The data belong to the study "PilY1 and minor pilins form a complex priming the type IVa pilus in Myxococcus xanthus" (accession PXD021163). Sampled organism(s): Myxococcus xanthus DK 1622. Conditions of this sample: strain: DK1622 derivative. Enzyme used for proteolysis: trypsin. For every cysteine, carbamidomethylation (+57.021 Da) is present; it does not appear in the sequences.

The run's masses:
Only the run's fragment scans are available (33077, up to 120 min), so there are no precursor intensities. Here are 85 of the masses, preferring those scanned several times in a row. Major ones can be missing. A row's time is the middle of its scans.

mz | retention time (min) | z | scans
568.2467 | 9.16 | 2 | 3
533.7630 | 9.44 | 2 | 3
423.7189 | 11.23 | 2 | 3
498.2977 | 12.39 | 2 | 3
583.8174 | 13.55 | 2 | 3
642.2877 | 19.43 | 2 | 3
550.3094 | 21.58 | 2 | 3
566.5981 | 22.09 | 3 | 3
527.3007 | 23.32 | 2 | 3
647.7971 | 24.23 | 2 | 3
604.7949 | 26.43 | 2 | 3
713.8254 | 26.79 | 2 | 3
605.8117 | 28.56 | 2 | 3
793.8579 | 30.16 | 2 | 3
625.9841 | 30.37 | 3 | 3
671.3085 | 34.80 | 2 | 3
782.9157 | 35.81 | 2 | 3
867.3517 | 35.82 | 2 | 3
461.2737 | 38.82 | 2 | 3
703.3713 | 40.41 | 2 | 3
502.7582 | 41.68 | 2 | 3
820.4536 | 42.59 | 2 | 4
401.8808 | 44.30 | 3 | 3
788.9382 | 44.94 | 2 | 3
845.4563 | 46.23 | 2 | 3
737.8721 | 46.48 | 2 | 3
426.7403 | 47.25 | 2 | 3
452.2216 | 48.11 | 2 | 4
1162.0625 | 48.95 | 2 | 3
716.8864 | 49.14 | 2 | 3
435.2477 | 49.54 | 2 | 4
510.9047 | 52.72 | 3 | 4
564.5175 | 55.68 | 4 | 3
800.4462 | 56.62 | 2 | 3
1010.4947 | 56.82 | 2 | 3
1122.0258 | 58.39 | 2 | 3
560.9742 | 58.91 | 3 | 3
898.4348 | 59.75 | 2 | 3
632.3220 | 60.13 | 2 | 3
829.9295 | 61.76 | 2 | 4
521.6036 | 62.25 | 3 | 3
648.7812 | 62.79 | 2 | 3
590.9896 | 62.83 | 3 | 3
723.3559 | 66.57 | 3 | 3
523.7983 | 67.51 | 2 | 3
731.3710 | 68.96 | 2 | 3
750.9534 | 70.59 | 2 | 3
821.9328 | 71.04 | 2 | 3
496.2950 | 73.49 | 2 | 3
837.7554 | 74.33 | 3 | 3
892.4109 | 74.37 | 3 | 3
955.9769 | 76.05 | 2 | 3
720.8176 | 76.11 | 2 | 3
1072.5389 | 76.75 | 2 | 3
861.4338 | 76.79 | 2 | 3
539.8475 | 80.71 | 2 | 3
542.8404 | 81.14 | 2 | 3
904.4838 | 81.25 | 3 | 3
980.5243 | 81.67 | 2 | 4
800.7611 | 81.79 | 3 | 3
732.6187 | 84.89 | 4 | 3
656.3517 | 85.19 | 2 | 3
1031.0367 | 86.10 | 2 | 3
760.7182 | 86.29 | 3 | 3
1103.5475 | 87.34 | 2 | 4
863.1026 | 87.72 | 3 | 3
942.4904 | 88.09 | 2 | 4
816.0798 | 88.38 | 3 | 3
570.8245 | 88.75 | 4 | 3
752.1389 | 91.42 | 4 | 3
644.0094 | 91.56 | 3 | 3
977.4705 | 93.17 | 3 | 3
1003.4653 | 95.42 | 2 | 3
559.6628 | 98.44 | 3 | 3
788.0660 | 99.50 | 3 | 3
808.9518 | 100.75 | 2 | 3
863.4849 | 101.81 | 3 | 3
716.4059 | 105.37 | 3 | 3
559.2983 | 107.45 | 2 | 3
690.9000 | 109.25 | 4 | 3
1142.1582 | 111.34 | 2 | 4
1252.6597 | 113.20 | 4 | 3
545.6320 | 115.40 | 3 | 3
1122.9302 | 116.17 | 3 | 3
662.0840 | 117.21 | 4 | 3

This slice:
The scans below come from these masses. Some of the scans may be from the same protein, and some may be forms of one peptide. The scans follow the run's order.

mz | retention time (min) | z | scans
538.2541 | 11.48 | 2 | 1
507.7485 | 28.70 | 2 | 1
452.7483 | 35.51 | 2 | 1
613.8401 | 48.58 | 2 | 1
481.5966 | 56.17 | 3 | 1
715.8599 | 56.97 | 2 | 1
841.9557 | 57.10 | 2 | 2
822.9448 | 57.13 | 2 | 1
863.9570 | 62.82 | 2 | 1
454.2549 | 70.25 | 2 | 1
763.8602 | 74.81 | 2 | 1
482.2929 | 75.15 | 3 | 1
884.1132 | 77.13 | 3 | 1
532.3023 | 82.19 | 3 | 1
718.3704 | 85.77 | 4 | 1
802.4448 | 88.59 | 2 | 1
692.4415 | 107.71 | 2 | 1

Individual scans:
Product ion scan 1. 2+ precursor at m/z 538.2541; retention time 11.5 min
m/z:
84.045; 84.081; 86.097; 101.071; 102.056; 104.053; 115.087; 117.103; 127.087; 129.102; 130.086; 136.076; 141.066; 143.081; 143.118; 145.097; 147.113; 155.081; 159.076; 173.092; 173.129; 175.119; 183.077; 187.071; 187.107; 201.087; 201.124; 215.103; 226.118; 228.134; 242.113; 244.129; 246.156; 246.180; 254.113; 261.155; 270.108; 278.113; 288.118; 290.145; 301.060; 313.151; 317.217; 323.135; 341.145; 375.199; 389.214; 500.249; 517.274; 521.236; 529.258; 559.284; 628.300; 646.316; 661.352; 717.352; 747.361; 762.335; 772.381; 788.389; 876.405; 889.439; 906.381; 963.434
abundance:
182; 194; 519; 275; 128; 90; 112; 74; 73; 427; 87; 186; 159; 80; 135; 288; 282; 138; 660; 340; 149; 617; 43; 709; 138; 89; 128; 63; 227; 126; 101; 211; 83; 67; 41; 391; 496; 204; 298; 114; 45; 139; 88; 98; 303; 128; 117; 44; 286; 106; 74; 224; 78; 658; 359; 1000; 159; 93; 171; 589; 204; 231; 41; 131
Putative peptide: DATAAEQVDR (0.99)
Ions assigned: 717.35 y6, 187.07 b2, 159.08 a2, 646.32 y5, 175.12 y1, 788.39 y7, 270.11 b3-H2O, 173.09 AT internal, 341.15 b4-H2O, 288.12 b3, 145.10 AT-CO internal, 517.27 y4, 101.07 Imm-Q, 889.44 y8, 226.12 ATA-H2O internal, 244.13 ATA internal, 84.05 Imm-E-H2O, 155.08 AT-H2O internal, 187.11 VD-CO internal, 102.06 Imm-E, 228.13 QV internal, 389.21 y3, 290.15 y2, 115.09 AA-CO internal, 201.09 AE internal, 143.08 AA internal, 628.30 y5-H2O, 215.10 VD internal, 500.25 y4-NH3, 183.08 AE-H2O internal
Looks chimeric with: LSETSPEASR (2+, m/z 538.76): 201.12 b2, 559.28 y5, 747.36 y7, 876.41 y8, 963.43 y9

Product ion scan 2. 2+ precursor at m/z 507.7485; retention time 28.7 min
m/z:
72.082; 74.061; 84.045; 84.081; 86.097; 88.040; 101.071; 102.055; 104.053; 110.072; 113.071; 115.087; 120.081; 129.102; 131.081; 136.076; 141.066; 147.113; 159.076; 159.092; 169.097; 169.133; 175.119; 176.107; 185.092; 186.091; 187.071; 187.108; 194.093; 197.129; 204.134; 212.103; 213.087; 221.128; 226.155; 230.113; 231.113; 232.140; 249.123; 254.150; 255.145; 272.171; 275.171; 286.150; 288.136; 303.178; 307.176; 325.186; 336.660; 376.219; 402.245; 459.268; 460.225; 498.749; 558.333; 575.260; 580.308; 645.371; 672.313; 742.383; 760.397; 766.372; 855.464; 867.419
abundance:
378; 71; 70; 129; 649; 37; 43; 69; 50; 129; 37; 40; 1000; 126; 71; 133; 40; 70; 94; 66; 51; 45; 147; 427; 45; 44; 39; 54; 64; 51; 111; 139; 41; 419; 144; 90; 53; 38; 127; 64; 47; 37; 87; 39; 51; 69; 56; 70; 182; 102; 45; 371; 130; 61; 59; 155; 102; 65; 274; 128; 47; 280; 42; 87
Putative peptide: FTGEGFTAGK (0.99)
Ions assigned: 120.08 Imm-F, 221.13 a2, 766.37 y8, 212.10 TAG-H2O internal, 84.08 Imm-K-NH3, 249.12 b2, 129.10 y1-H2O, 204.13 y2, 580.31 y6, 376.22 y4, 230.11 TAG internal, 867.42 y9, 275.17 y3, 74.06 Imm-T, 147.11 y1, 84.05 Imm-E-H2O, 102.06 Imm-E, 187.11 y2-NH3, 231.11 b2-H2O, 288.14 b3-H2O

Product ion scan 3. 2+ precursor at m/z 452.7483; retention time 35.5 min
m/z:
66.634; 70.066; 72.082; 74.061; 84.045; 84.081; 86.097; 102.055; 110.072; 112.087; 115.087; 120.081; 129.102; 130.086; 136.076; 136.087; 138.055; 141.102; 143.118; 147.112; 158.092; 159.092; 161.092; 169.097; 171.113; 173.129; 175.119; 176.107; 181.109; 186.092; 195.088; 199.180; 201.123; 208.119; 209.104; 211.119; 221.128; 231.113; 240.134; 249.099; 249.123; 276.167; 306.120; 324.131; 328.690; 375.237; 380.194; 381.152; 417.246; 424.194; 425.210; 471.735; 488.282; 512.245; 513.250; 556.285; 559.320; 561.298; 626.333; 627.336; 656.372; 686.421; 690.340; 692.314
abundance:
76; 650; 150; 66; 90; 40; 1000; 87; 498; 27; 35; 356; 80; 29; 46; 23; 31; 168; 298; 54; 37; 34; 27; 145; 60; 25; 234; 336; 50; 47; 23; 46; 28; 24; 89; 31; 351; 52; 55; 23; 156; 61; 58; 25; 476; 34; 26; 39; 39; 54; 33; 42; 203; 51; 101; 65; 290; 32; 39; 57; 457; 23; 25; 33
Putative peptide: FTPAALER (0.99)
Ions assigned: 86.10 Imm-L/I, 70.07 Imm-P, 328.69 y6++, 656.37 y6, 120.08 Imm-F, 221.13 a2, 559.32 y5, 175.12 y1, 488.28 y4, 141.10 PA-CO internal, 249.12 b2, 169.10 PA internal, 84.05 Imm-E-H2O, 102.06 Imm-E, 74.06 Imm-T, 240.13 PAA internal, 231.11 b2-H2O, 417.25 y3, 158.09 y1-NH3, 112.09 Imm-R-NH3

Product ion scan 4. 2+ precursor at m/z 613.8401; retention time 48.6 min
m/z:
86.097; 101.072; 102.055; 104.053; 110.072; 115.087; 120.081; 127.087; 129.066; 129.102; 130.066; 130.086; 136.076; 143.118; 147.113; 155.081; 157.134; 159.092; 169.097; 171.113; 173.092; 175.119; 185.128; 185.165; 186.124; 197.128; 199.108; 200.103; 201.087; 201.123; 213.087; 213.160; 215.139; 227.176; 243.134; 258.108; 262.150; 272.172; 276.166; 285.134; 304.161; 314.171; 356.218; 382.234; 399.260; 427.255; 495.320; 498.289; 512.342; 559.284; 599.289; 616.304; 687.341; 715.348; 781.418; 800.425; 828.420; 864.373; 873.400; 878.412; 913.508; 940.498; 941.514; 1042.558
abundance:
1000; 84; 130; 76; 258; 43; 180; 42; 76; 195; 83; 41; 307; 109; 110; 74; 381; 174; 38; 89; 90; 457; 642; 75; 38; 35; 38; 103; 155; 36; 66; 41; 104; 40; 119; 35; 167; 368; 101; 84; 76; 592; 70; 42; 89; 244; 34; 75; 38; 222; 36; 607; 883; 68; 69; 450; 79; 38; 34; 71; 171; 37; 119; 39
Putative peptide: LAELLAGPAESR (0.90)
Ions assigned: 86.10 Imm-L/I, 687.34 y7, 185.13 b2, 616.30 y6, 314.17 b3, 175.12 y1, 800.43 y8, 157.13 a2, 427.26 b4, 559.28 y5, 913.51 y9, 262.15 y2, 201.09 AE internal, 102.06 Imm-E, 243.13 EL internal, 215.14 EL-CO internal, 173.09 AE-CO internal, 399.26 a4, 101.07 AG-CO internal, 129.07 AG internal, 155.08 GP internal, 356.22 ELL internal, 127.09 GP-CO internal, 227.18 LL internal, 1042.56 y10, 169.10 PA internal

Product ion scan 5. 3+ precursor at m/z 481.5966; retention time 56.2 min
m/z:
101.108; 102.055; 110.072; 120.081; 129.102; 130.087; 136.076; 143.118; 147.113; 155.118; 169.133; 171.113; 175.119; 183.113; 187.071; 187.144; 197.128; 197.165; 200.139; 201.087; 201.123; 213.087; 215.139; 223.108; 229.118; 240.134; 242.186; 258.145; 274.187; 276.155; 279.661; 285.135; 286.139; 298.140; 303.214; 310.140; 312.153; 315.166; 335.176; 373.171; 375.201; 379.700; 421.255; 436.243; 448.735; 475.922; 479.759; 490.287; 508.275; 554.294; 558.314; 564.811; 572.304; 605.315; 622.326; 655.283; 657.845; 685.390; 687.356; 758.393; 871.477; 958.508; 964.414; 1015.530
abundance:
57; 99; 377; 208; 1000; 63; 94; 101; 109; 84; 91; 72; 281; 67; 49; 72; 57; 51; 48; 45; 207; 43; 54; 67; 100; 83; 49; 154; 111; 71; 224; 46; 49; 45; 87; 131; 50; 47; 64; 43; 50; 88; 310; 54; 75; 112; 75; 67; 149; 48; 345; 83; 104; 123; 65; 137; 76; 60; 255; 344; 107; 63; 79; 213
Putative peptide: KADLGSLAEHFVR (0.99)
Ions assigned: 110.07 Imm-H, 558.31 y4, 758.39 y6, 421.26 y3, 175.12 y1, 687.36 y5, 279.66 y4++, 1015.53 y9, 120.08 Imm-F, 201.12 SL internal, 258.15 LGS internal, 508.28 y9++, 475.92 precursor-NH3+++, 274.19 y2, 871.48 y7, 572.30 b6, 143.12 LG-CO internal, 229.12 DL internal, 102.06 Imm-E, 379.70 y6++, 240.13 LGS-H2O internal, 564.81 y10++, 657.85 y12++, 479.76 y8++, 171.11 LG internal, 183.11 b2-NH3, 622.33 y11++, 335.18 y5-H2O++, 958.51 y8, 685.39 b7, 101.11 a1, 436.24 y7++, 286.14 DLG internal, 187.07 AD internal, 554.29 b6-H2O, 200.14 b2, 315.17 b3, 285.14 HF internal, 298.14 b3-NH3, 201.09 AE internal, 373.17 DLGS internal

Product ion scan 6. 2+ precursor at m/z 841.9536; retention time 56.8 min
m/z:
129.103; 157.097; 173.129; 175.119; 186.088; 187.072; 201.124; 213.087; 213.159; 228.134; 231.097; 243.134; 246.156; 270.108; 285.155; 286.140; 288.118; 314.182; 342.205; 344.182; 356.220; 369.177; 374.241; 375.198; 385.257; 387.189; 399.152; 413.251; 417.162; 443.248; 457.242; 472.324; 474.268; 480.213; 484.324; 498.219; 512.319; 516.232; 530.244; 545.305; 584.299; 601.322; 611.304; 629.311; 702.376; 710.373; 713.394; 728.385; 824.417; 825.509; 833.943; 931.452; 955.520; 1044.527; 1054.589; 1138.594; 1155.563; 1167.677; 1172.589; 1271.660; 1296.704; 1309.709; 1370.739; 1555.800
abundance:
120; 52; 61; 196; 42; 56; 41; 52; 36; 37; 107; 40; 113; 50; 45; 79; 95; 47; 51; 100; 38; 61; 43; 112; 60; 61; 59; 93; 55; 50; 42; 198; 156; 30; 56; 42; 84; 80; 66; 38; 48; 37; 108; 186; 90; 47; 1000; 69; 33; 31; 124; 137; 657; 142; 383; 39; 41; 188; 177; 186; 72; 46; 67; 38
Putative peptide: VGETELVLEPAAPTTR (0.99)
Ions assigned: 713.39 y7, 955.52 y9, 1054.59 y10, 175.12 y1, 1167.68 y11, 629.31 b6, 474.27 y4, 129.10 a2, 611.30 b6-H2O, 231.10 ET internal, 344.18 TEL internal, 288.12 GET internal, 516.23 b5, 286.14 b3, 1296.70 y12, 728.39 b7, 387.19 b4, 369.18 b4-H2O, 187.07 GE internal, 417.16 GETE internal, 157.10 b2, 213.09 ET-H2O internal, 342.21 ELV internal, 270.11 GET-H2O internal, 443.25 TELV internal, 710.37 b7-H2O, 498.22 b5-H2O, 457.24 y4-NH3, 243.13 EL internal, 1138.59 b11, 545.31 y5, 601.32 a6, 213.16 LV internal

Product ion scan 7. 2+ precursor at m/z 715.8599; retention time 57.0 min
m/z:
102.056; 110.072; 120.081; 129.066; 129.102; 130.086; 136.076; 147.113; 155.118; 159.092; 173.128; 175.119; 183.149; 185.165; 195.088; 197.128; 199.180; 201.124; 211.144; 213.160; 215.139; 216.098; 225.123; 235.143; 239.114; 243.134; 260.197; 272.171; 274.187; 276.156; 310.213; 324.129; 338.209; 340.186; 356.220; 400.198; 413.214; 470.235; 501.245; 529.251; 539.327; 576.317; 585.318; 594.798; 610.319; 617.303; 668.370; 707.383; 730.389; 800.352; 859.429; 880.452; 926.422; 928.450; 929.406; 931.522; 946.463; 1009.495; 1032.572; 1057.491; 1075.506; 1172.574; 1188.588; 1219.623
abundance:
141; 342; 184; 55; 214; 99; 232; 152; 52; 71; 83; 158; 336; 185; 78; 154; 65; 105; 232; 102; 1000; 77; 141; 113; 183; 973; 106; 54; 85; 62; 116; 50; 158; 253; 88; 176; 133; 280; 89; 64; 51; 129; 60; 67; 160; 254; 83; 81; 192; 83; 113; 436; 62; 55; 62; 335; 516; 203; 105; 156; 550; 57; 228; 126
Putative peptide: ELIESELFGHEK (0.99)
Ions assigned: 215.14 a2, 243.13 b2, 1075.51 y9, 946.46 y8, 110.07 Imm-H, 470.24 y4, 617.30 y5, 1188.59 y10, 129.10 y1-H2O, 730.39 y6, 120.08 Imm-F, 338.21 b3-H2O, 1057.49 y9-H2O, 147.11 y1, 225.12 b2-H2O, 102.06 a1, 413.21 y3, 859.43 y7, 130.09 y1-NH3, 356.22 b3, 195.09 GH internal, 594.80 y10++, 529.25 y9-H2O++, 276.16 y2, 928.45 y8-H2O, 324.13 GHE internal

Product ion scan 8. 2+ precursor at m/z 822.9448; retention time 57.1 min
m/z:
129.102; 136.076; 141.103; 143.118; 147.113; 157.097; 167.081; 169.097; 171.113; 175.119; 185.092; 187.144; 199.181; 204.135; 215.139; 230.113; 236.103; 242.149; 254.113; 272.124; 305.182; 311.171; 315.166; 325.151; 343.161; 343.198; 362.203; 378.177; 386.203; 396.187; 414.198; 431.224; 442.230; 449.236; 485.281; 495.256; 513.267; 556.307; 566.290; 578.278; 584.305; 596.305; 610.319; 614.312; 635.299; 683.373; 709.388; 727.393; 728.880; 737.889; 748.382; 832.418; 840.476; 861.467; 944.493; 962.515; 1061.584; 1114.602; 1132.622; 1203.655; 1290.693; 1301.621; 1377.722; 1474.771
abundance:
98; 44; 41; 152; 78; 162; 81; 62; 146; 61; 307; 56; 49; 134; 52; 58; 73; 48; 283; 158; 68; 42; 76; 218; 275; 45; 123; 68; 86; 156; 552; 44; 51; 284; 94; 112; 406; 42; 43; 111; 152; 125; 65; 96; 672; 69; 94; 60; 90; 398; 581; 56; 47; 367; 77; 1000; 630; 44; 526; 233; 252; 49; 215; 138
Putative peptide: VAPSSAAVTILGESGTGK (0.99)
Ions assigned: 962.52 y10, 635.30 y7, 1061.58 y11, 748.38 y8, 414.20 PSSAA internal, 1132.62 y12, 513.27 b6, 737.89 y16++, 861.47 y9, 185.09 PS internal, 449.24 y5, 254.11 PSS-H2O internal, 343.16 APSS internal, 1290.69 y14, 1203.66 y13, 1377.72 y15, 157.10 PS-CO internal, 272.12 PSS internal, 143.12 a2, 584.31 b7, 171.11 b2, 1474.77 y16, 204.14 y2, 362.20 y4, 495.26 b6-H2O, 578.28 y6, 129.10 y1-H2O, 728.88 y16-H2O++, 167.08 PS-H2O internal, 147.11 y1, 683.37 b8, 305.18 y3, 169.10 AP internal, 230.11 SAA internal, 187.14 TI-CO internal, 215.14 TI internal, 442.23 b5, 242.15 AAV internal, 343.20 AAVT internal, 431.22 y5-H2O, 1114.60 y12-H2O, 566.29 b7-H2O, 556.31 a7, 141.10 AP-CO internal

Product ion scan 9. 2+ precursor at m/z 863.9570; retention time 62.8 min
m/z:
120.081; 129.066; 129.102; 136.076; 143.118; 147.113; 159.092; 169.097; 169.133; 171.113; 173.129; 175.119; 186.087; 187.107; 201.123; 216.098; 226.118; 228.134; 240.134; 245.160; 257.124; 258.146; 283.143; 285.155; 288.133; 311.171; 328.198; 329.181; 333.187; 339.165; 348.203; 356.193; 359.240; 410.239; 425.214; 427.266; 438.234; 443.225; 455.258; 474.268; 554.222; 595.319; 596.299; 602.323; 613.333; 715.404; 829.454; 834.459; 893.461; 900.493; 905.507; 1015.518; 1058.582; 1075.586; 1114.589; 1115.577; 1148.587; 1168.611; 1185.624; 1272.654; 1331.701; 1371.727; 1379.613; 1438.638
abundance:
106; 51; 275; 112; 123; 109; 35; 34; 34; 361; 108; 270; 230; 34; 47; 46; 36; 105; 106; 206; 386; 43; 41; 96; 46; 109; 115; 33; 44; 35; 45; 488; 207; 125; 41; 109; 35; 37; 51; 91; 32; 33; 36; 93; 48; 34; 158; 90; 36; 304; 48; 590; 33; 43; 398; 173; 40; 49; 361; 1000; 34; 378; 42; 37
Putative peptide: VAGQVSAVDANLQDALR (0.99)
Ions assigned: 1272.65 y12, 1015.52 y9, 356.19 b4, 1114.59 y10, 257.12 AGQ internal, 1371.73 y13, 171.11 b2, 1185.62 y11, 900.49 y8, 175.12 y1, 186.09 GQ internal, 359.24 y3, 829.45 y7, 143.12 a2, 328.20 a4, 427.27 a5, 240.13 VSA-H2O internal, 228.13 b3, 285.16 GQV internal, 602.32 y5, 474.27 y4, 455.26 b5, 129.07 AG internal, 1168.61 y11-NH3, 613.33 b7, 258.15 VSA internal, 596.30 b7-NH3, 339.17 b4-NH3, 438.23 b5-NH3, 187.11 VS internal, 169.10 VS-H2O internal, 715.40 y6, 595.32 b7-H2O

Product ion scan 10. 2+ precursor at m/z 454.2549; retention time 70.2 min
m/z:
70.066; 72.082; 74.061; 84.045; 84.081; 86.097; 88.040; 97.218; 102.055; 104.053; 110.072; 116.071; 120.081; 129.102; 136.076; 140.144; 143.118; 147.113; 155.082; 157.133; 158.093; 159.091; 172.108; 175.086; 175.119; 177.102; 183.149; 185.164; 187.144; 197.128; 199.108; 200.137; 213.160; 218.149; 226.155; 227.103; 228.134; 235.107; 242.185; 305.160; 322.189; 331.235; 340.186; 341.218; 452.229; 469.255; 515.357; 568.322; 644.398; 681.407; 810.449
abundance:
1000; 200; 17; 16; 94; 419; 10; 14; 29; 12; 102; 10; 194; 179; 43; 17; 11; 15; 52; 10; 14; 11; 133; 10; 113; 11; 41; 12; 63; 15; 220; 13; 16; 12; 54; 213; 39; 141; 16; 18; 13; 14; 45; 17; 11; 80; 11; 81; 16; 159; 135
Putative peptide: PELVFFR (0.99)
Ions assigned: 70.07 Imm-P, 86.10 Imm-L/I, 199.11 a2, 227.10 b2, 72.08 Imm-V, 120.08 Imm-F, 681.41 y5, 810.45 y6, 175.12 y1, 568.32 y4, 469.26 y3, 340.19 b3, 102.06 Imm-E, 305.16 y2-NH3, 213.16 LV internal, 84.05 Imm-E-H2O, 158.09 y1-NH3, 322.19 y2, 185.16 LV-CO internal, 452.23 y3-NH3

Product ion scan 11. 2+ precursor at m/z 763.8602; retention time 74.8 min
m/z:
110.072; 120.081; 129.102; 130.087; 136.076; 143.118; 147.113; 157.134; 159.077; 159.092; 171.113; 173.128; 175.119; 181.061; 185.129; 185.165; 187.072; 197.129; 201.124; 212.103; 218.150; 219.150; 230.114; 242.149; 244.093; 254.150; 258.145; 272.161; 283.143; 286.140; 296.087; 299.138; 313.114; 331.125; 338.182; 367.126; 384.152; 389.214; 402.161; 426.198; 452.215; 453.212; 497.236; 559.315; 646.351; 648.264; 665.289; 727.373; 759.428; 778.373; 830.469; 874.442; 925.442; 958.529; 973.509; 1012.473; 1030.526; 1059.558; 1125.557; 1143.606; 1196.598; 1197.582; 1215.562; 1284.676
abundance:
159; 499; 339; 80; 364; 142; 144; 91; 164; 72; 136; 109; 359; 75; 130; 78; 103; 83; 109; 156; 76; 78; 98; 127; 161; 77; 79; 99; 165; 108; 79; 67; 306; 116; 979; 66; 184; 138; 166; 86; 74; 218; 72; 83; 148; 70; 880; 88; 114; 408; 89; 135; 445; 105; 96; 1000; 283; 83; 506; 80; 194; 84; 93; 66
Putative peptide: GDASALSFLPDDYR (0.99)
Ions assigned: 1012.47 y8, 338.18 y2, 665.29 y5, 1125.56 y9, 120.08 Imm-F, 925.44 y7, 778.37 y6, 136.08 Imm-Y, 175.12 y1, 313.11 b4-H2O, 453.21 y3, 1196.60 y10, 384.15 b5-H2O, 402.16 b5, 159.08 AS internal, 244.09 b3, 212.10 ASA-H2O internal, 185.13 AL internal, 331.13 b4, 201.12 LS internal, 173.13 LS-CO internal, 187.07 DA internal, 272.16 SAL internal, 230.11 ASA internal, 157.13 AL-CO internal, 254.15 SAL-H2O internal, 497.24 b6-H2O, 648.26 y5-NH3

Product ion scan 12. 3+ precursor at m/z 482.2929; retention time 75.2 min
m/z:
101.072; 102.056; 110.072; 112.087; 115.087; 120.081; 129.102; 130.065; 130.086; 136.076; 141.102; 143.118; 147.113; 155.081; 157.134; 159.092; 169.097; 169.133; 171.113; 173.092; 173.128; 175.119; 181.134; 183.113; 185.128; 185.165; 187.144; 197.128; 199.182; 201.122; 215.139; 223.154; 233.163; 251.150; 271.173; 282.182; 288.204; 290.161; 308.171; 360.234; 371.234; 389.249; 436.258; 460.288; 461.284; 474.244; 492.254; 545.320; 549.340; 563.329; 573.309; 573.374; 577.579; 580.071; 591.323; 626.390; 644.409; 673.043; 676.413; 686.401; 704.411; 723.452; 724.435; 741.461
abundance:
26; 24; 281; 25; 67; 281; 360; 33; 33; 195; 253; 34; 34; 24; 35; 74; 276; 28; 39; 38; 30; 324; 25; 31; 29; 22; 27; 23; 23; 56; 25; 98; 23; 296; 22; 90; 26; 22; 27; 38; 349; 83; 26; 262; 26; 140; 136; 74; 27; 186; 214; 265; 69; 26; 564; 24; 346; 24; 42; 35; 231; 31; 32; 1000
Putative peptide: HLGPSVLPALATLR (0.99)
Ions assigned: 741.46 y7, 591.32 b6, 371.23 y7++, 644.41 y6, 175.12 y1, 251.15 b2, 110.07 Imm-H, 169.10 PA internal, 573.37 y5, 460.29 y4, 141.10 PA-CO internal, 704.41 b7, 573.31 b6-H2O, 563.33 a6, 474.24 b5-H2O, 492.25 b5, 223.15 a2, 282.18 LPA internal, 389.25 y3, 676.41 a7, 171.11 LG internal, 173.09 AT internal, 157.13 AL-CO internal, 686.40 b7-H2O, 143.12 LG-CO internal, 724.44 y7-NH3, 723.45 y7-H2O, 185.13 AL internal, 187.14 TL-CO internal, 308.17 b3, 288.20 y2, 112.09 Imm-R-NH3, 215.14 TL internal, 155.08 GP internal, 197.13 TL-H2O internal, 290.16 b3-H2O, 271.17 y2-NH3

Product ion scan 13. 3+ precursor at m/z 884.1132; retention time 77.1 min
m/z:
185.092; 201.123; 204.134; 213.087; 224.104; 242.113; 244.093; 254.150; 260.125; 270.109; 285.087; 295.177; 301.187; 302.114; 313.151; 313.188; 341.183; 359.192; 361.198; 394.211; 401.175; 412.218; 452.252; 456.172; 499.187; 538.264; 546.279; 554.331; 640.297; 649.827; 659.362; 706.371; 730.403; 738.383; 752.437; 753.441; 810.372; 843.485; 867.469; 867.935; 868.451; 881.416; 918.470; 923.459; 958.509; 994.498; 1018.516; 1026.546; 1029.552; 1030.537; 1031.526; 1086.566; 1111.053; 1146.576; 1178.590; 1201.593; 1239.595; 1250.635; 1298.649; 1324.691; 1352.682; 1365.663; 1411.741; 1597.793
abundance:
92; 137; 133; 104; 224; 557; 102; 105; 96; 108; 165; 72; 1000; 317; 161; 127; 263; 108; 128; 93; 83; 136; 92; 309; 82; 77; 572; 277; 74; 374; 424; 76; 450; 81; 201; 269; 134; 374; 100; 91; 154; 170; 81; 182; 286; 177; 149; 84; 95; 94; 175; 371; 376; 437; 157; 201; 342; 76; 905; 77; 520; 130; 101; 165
Putative peptide: GTTVAGQSITHGELPDGADLALGQWR (0.99)
Ions assigned: 1298.65 y12, 546.28 y4, 242.11 b3-H2O, 1352.68 b14, 730.40 y6, 1146.58 y22++, 659.36 y5, 1111.05 y21++, 843.49 y7, 649.83 y12++, 1086.57 y10, 1239.60 b13, 456.17 PDGAD internal, 958.51 y8, 341.18 b4-H2O, 1201.59 y11, 1597.79 y15, 1018.52 y19++, 201.12 TV internal, 412.22 b5-H2O, 361.20 y2, 359.19 b4, 270.11 PDG internal, 213.09 PD internal, 244.09 DGA internal, 1411.74 y13, 260.13 b3, 1029.55 y9, 185.09 PD-CO internal, 867.94 y16++, 1324.69 a14, 706.37 y13++

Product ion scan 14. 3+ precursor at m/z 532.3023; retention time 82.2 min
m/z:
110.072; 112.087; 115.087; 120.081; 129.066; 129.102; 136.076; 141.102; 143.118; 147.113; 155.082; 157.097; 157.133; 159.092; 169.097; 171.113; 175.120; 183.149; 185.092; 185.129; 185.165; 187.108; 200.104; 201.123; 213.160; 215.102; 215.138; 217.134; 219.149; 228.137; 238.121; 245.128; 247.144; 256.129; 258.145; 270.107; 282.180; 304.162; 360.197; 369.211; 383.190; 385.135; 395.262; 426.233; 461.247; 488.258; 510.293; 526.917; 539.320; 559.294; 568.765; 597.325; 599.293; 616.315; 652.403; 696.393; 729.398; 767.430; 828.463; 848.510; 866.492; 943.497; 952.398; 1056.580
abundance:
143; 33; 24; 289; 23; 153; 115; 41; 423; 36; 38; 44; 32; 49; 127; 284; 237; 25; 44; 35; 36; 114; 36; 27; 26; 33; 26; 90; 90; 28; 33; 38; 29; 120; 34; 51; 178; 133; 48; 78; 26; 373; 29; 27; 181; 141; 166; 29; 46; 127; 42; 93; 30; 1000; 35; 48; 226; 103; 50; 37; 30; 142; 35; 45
Putative peptide: AVSPALLDVLGAQNAR (0.99)
Ions assigned: 616.32 y6, 143.12 a2, 171.11 b2, 175.12 y1, 729.40 y7, 282.18 PAL internal, 510.29 PALLD internal, 943.50 y9, 488.26 y4, 559.29 y5, 169.10 PA internal, 256.13 SPA internal, 187.11 VS internal, 767.43 b8, 369.21 SPAL internal, 828.46 y8, 360.20 y3, 539.32 b6, 1056.58 y10, 185.09 SP internal, 157.10 SP-CO internal, 141.10 PA-CO internal, 200.10 AQ internal, 185.17 VL-CO internal, 652.40 b7, 185.13 AL internal, 258.15 b3, 112.09 Imm-R-NH3, 215.10 DV internal, 157.13 AL-CO internal, 866.49 b9, 599.29 y6-NH3, 395.26 PALL internal, 426.23 b5, 213.16 VL internal, 129.07 GA internal

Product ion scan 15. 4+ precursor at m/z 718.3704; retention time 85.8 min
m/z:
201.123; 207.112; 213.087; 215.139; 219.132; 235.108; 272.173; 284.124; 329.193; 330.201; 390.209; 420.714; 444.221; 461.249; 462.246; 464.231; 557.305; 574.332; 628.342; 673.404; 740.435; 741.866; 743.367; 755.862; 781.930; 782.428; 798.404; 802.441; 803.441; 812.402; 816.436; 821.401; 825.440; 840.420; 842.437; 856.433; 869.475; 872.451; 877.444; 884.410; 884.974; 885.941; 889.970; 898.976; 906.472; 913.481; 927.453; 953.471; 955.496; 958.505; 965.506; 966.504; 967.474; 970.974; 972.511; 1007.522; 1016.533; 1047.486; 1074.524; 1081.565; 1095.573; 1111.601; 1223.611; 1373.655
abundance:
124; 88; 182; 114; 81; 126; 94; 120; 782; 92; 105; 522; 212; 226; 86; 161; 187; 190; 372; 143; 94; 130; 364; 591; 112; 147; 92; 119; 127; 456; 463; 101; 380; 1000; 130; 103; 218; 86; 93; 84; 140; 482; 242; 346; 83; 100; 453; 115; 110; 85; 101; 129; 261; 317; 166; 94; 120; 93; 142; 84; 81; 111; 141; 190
Putative peptide: AGYTVQVHVRPGSPLSFFSPDALDGPR (0.99)
Ions assigned: 840.42 y8, 329.19 y3, 420.71 y8++, 816.44 b16-H2O++, 927.45 y9, 825.44 b16++, 628.34 y6, 743.37 y7, 898.98 b17++, 889.97 b17-H2O++, 444.22 y4, 557.31 y5, 213.09 PD internal, 972.51 b18++, 464.23 y9++, 782.43 b15++ isotope, 1074.52 y10, 235.11 SF internal, 201.12 TV internal, 284.12 PDA internal, 781.93 b15++, 1111.60 b10, 955.50 b9, 856.43 b8, 1007.52 b19-NH3++, 272.17 y2, 207.11 SF-CO internal

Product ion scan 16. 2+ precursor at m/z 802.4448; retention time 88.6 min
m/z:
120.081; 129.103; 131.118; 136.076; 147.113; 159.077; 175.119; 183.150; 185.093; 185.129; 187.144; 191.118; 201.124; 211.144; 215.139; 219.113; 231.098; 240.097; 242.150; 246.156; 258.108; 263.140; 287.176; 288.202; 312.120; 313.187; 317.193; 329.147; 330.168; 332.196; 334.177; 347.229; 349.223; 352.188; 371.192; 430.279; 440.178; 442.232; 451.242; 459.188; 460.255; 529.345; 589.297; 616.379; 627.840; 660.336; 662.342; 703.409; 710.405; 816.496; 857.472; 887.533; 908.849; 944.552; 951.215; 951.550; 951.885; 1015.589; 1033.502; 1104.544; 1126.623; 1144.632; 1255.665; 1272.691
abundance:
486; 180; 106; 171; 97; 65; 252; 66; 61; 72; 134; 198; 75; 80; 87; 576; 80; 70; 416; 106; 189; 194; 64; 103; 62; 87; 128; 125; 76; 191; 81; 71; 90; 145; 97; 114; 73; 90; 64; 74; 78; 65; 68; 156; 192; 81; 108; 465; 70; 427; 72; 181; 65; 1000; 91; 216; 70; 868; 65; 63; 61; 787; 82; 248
Putative peptide: FALQEAGALSSVLAAR (0.99)
Ions assigned: 944.55 y10, 1015.59 y11, 1144.63 y12, 219.11 b2, 120.08 Imm-F, 703.41 y7, 816.50 y8, 242.15 LQ internal, 175.12 y1, 1272.69 y13, 191.12 a2, 627.84 y13-H2O++, 332.20 b3, 258.11 QE internal, 887.53 y9, 616.38 y6, 317.19 y3, 329.15 QEA internal, 430.28 y4, 246.16 y2, 371.19 LQE internal, 442.23 ALQE internal, 313.19 ALQ internal, 1255.67 y13-NH3, 660.34 b6, 460.26 b4, 201.12 LS internal, 185.13 AL internal, 240.10 QE-H2O internal, 589.30 b5, 529.35 y5, 1126.62 y12-H2O

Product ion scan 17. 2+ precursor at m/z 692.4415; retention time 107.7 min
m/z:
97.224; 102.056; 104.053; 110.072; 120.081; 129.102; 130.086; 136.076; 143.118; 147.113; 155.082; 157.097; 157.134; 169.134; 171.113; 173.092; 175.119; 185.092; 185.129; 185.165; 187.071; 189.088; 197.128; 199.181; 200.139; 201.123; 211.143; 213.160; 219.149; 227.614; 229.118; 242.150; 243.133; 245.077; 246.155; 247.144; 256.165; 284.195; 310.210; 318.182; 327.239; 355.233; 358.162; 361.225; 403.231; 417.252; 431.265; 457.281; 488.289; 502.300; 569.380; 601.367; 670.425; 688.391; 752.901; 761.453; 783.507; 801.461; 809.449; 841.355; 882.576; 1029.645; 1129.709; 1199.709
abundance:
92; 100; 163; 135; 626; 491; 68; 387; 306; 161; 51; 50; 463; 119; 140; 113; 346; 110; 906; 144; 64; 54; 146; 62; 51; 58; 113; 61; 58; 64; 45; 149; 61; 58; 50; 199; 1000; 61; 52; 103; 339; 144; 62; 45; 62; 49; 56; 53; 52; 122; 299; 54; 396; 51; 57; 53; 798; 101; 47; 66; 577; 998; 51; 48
Putative peptide: LAAVFVLTPLIAR (0.99)
Ions assigned: 256.17 b3, 1029.65 y9, 185.13 b2, 783.51 y7, 120.08 Imm-F, 882.58 y8, 157.13 a2, 670.43 y6, 175.12 y1, 327.24 a4, 143.12 AV-CO internal, 569.38 y5, 247.14 VF internal, 242.15 AAV internal, 355.23 b4, 185.17 VL-CO internal, 171.11 AV internal, 502.30 b5, 211.14 PL internal, 318.18 AVF internal, 213.16 VL internal, 219.15 VF-CO internal, 601.37 b6, 246.16 y2, 417.25 AVFV internal

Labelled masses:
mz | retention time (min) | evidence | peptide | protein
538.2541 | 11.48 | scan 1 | DATAAEQVDR | bshC
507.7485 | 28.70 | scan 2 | FTGEGFTAGK | Sigma-54 dependent transcriptional regulator, Fis family (Q1D9F3)
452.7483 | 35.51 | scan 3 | FTPAALER | Sigma-54 dependent transcriptional regulator, Fis family (Q1D9F3)
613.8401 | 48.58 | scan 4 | LAELLAGPAESR | -
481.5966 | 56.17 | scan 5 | KADLGSLAEHFVR | Sigma-54 dependent transcriptional regulator, Fis family (Q1D9F3)
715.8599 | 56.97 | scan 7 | ELIESELFGHEK | Sigma-54 dependent transcriptional regulator, Fis family (Q1D9F3)
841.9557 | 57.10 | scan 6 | VGETELVLEPAAPTTR | Sigma-54 dependent transcriptional regulator, Fis family (Q1D9F3)
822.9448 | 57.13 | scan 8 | VAPSSAAVTILGESGTGK | Sigma-54 dependent transcriptional regulator, Fis family (Q1D9F3)
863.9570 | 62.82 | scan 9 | VAGQVSAVDANLQDALR | bshC
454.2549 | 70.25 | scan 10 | PELVFFR | Sigma-54 dependent transcriptional regulator, Fis family (Q1D9F3)
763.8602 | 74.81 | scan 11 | GDASALSFLPDDYR | bshC
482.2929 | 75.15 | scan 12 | HLGPSVLPALATLR | bshC
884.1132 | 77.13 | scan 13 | GTTVAGQSITHGELPDGADLALGQWR | Sigma-54 dependent transcriptional regulator, Fis family (Q1D9F3)
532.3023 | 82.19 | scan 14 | AVSPALLDVLGAQNAR | bshC
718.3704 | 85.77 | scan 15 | AGYTVQVHVRPGSPLSFFSPDALDGPR | bshC
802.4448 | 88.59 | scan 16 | FALQEAGALSSVLAAR | bshC
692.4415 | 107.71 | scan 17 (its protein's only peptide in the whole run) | LAAVFVLTPLIAR | DUF1279 domain-containing protein (Q1DFD2) (rests on one peptide)

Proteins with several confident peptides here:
- Scans 1, 9, 11, 12, 14, 15 and 16: 7 peptides of Putative cysteine ligase BshC (bshC, Q1CZ49). These scans cover residues 28-41, 57-72, 180-193, 256-271, 278-304, 457-473 and 498-507 of its 557 residues.
- Scans 2, 3, 5, 6, 7, 8, 10 and 13: 8 peptides of Sigma-54 dependent transcriptional regulator, Fis family (MXAN_2501, Q1D9F3). These scans cover residues 2-8, 63-88, 140-149, 207-222, 248-265, 294-305, 406-418 and 429-436 of its 546 residues.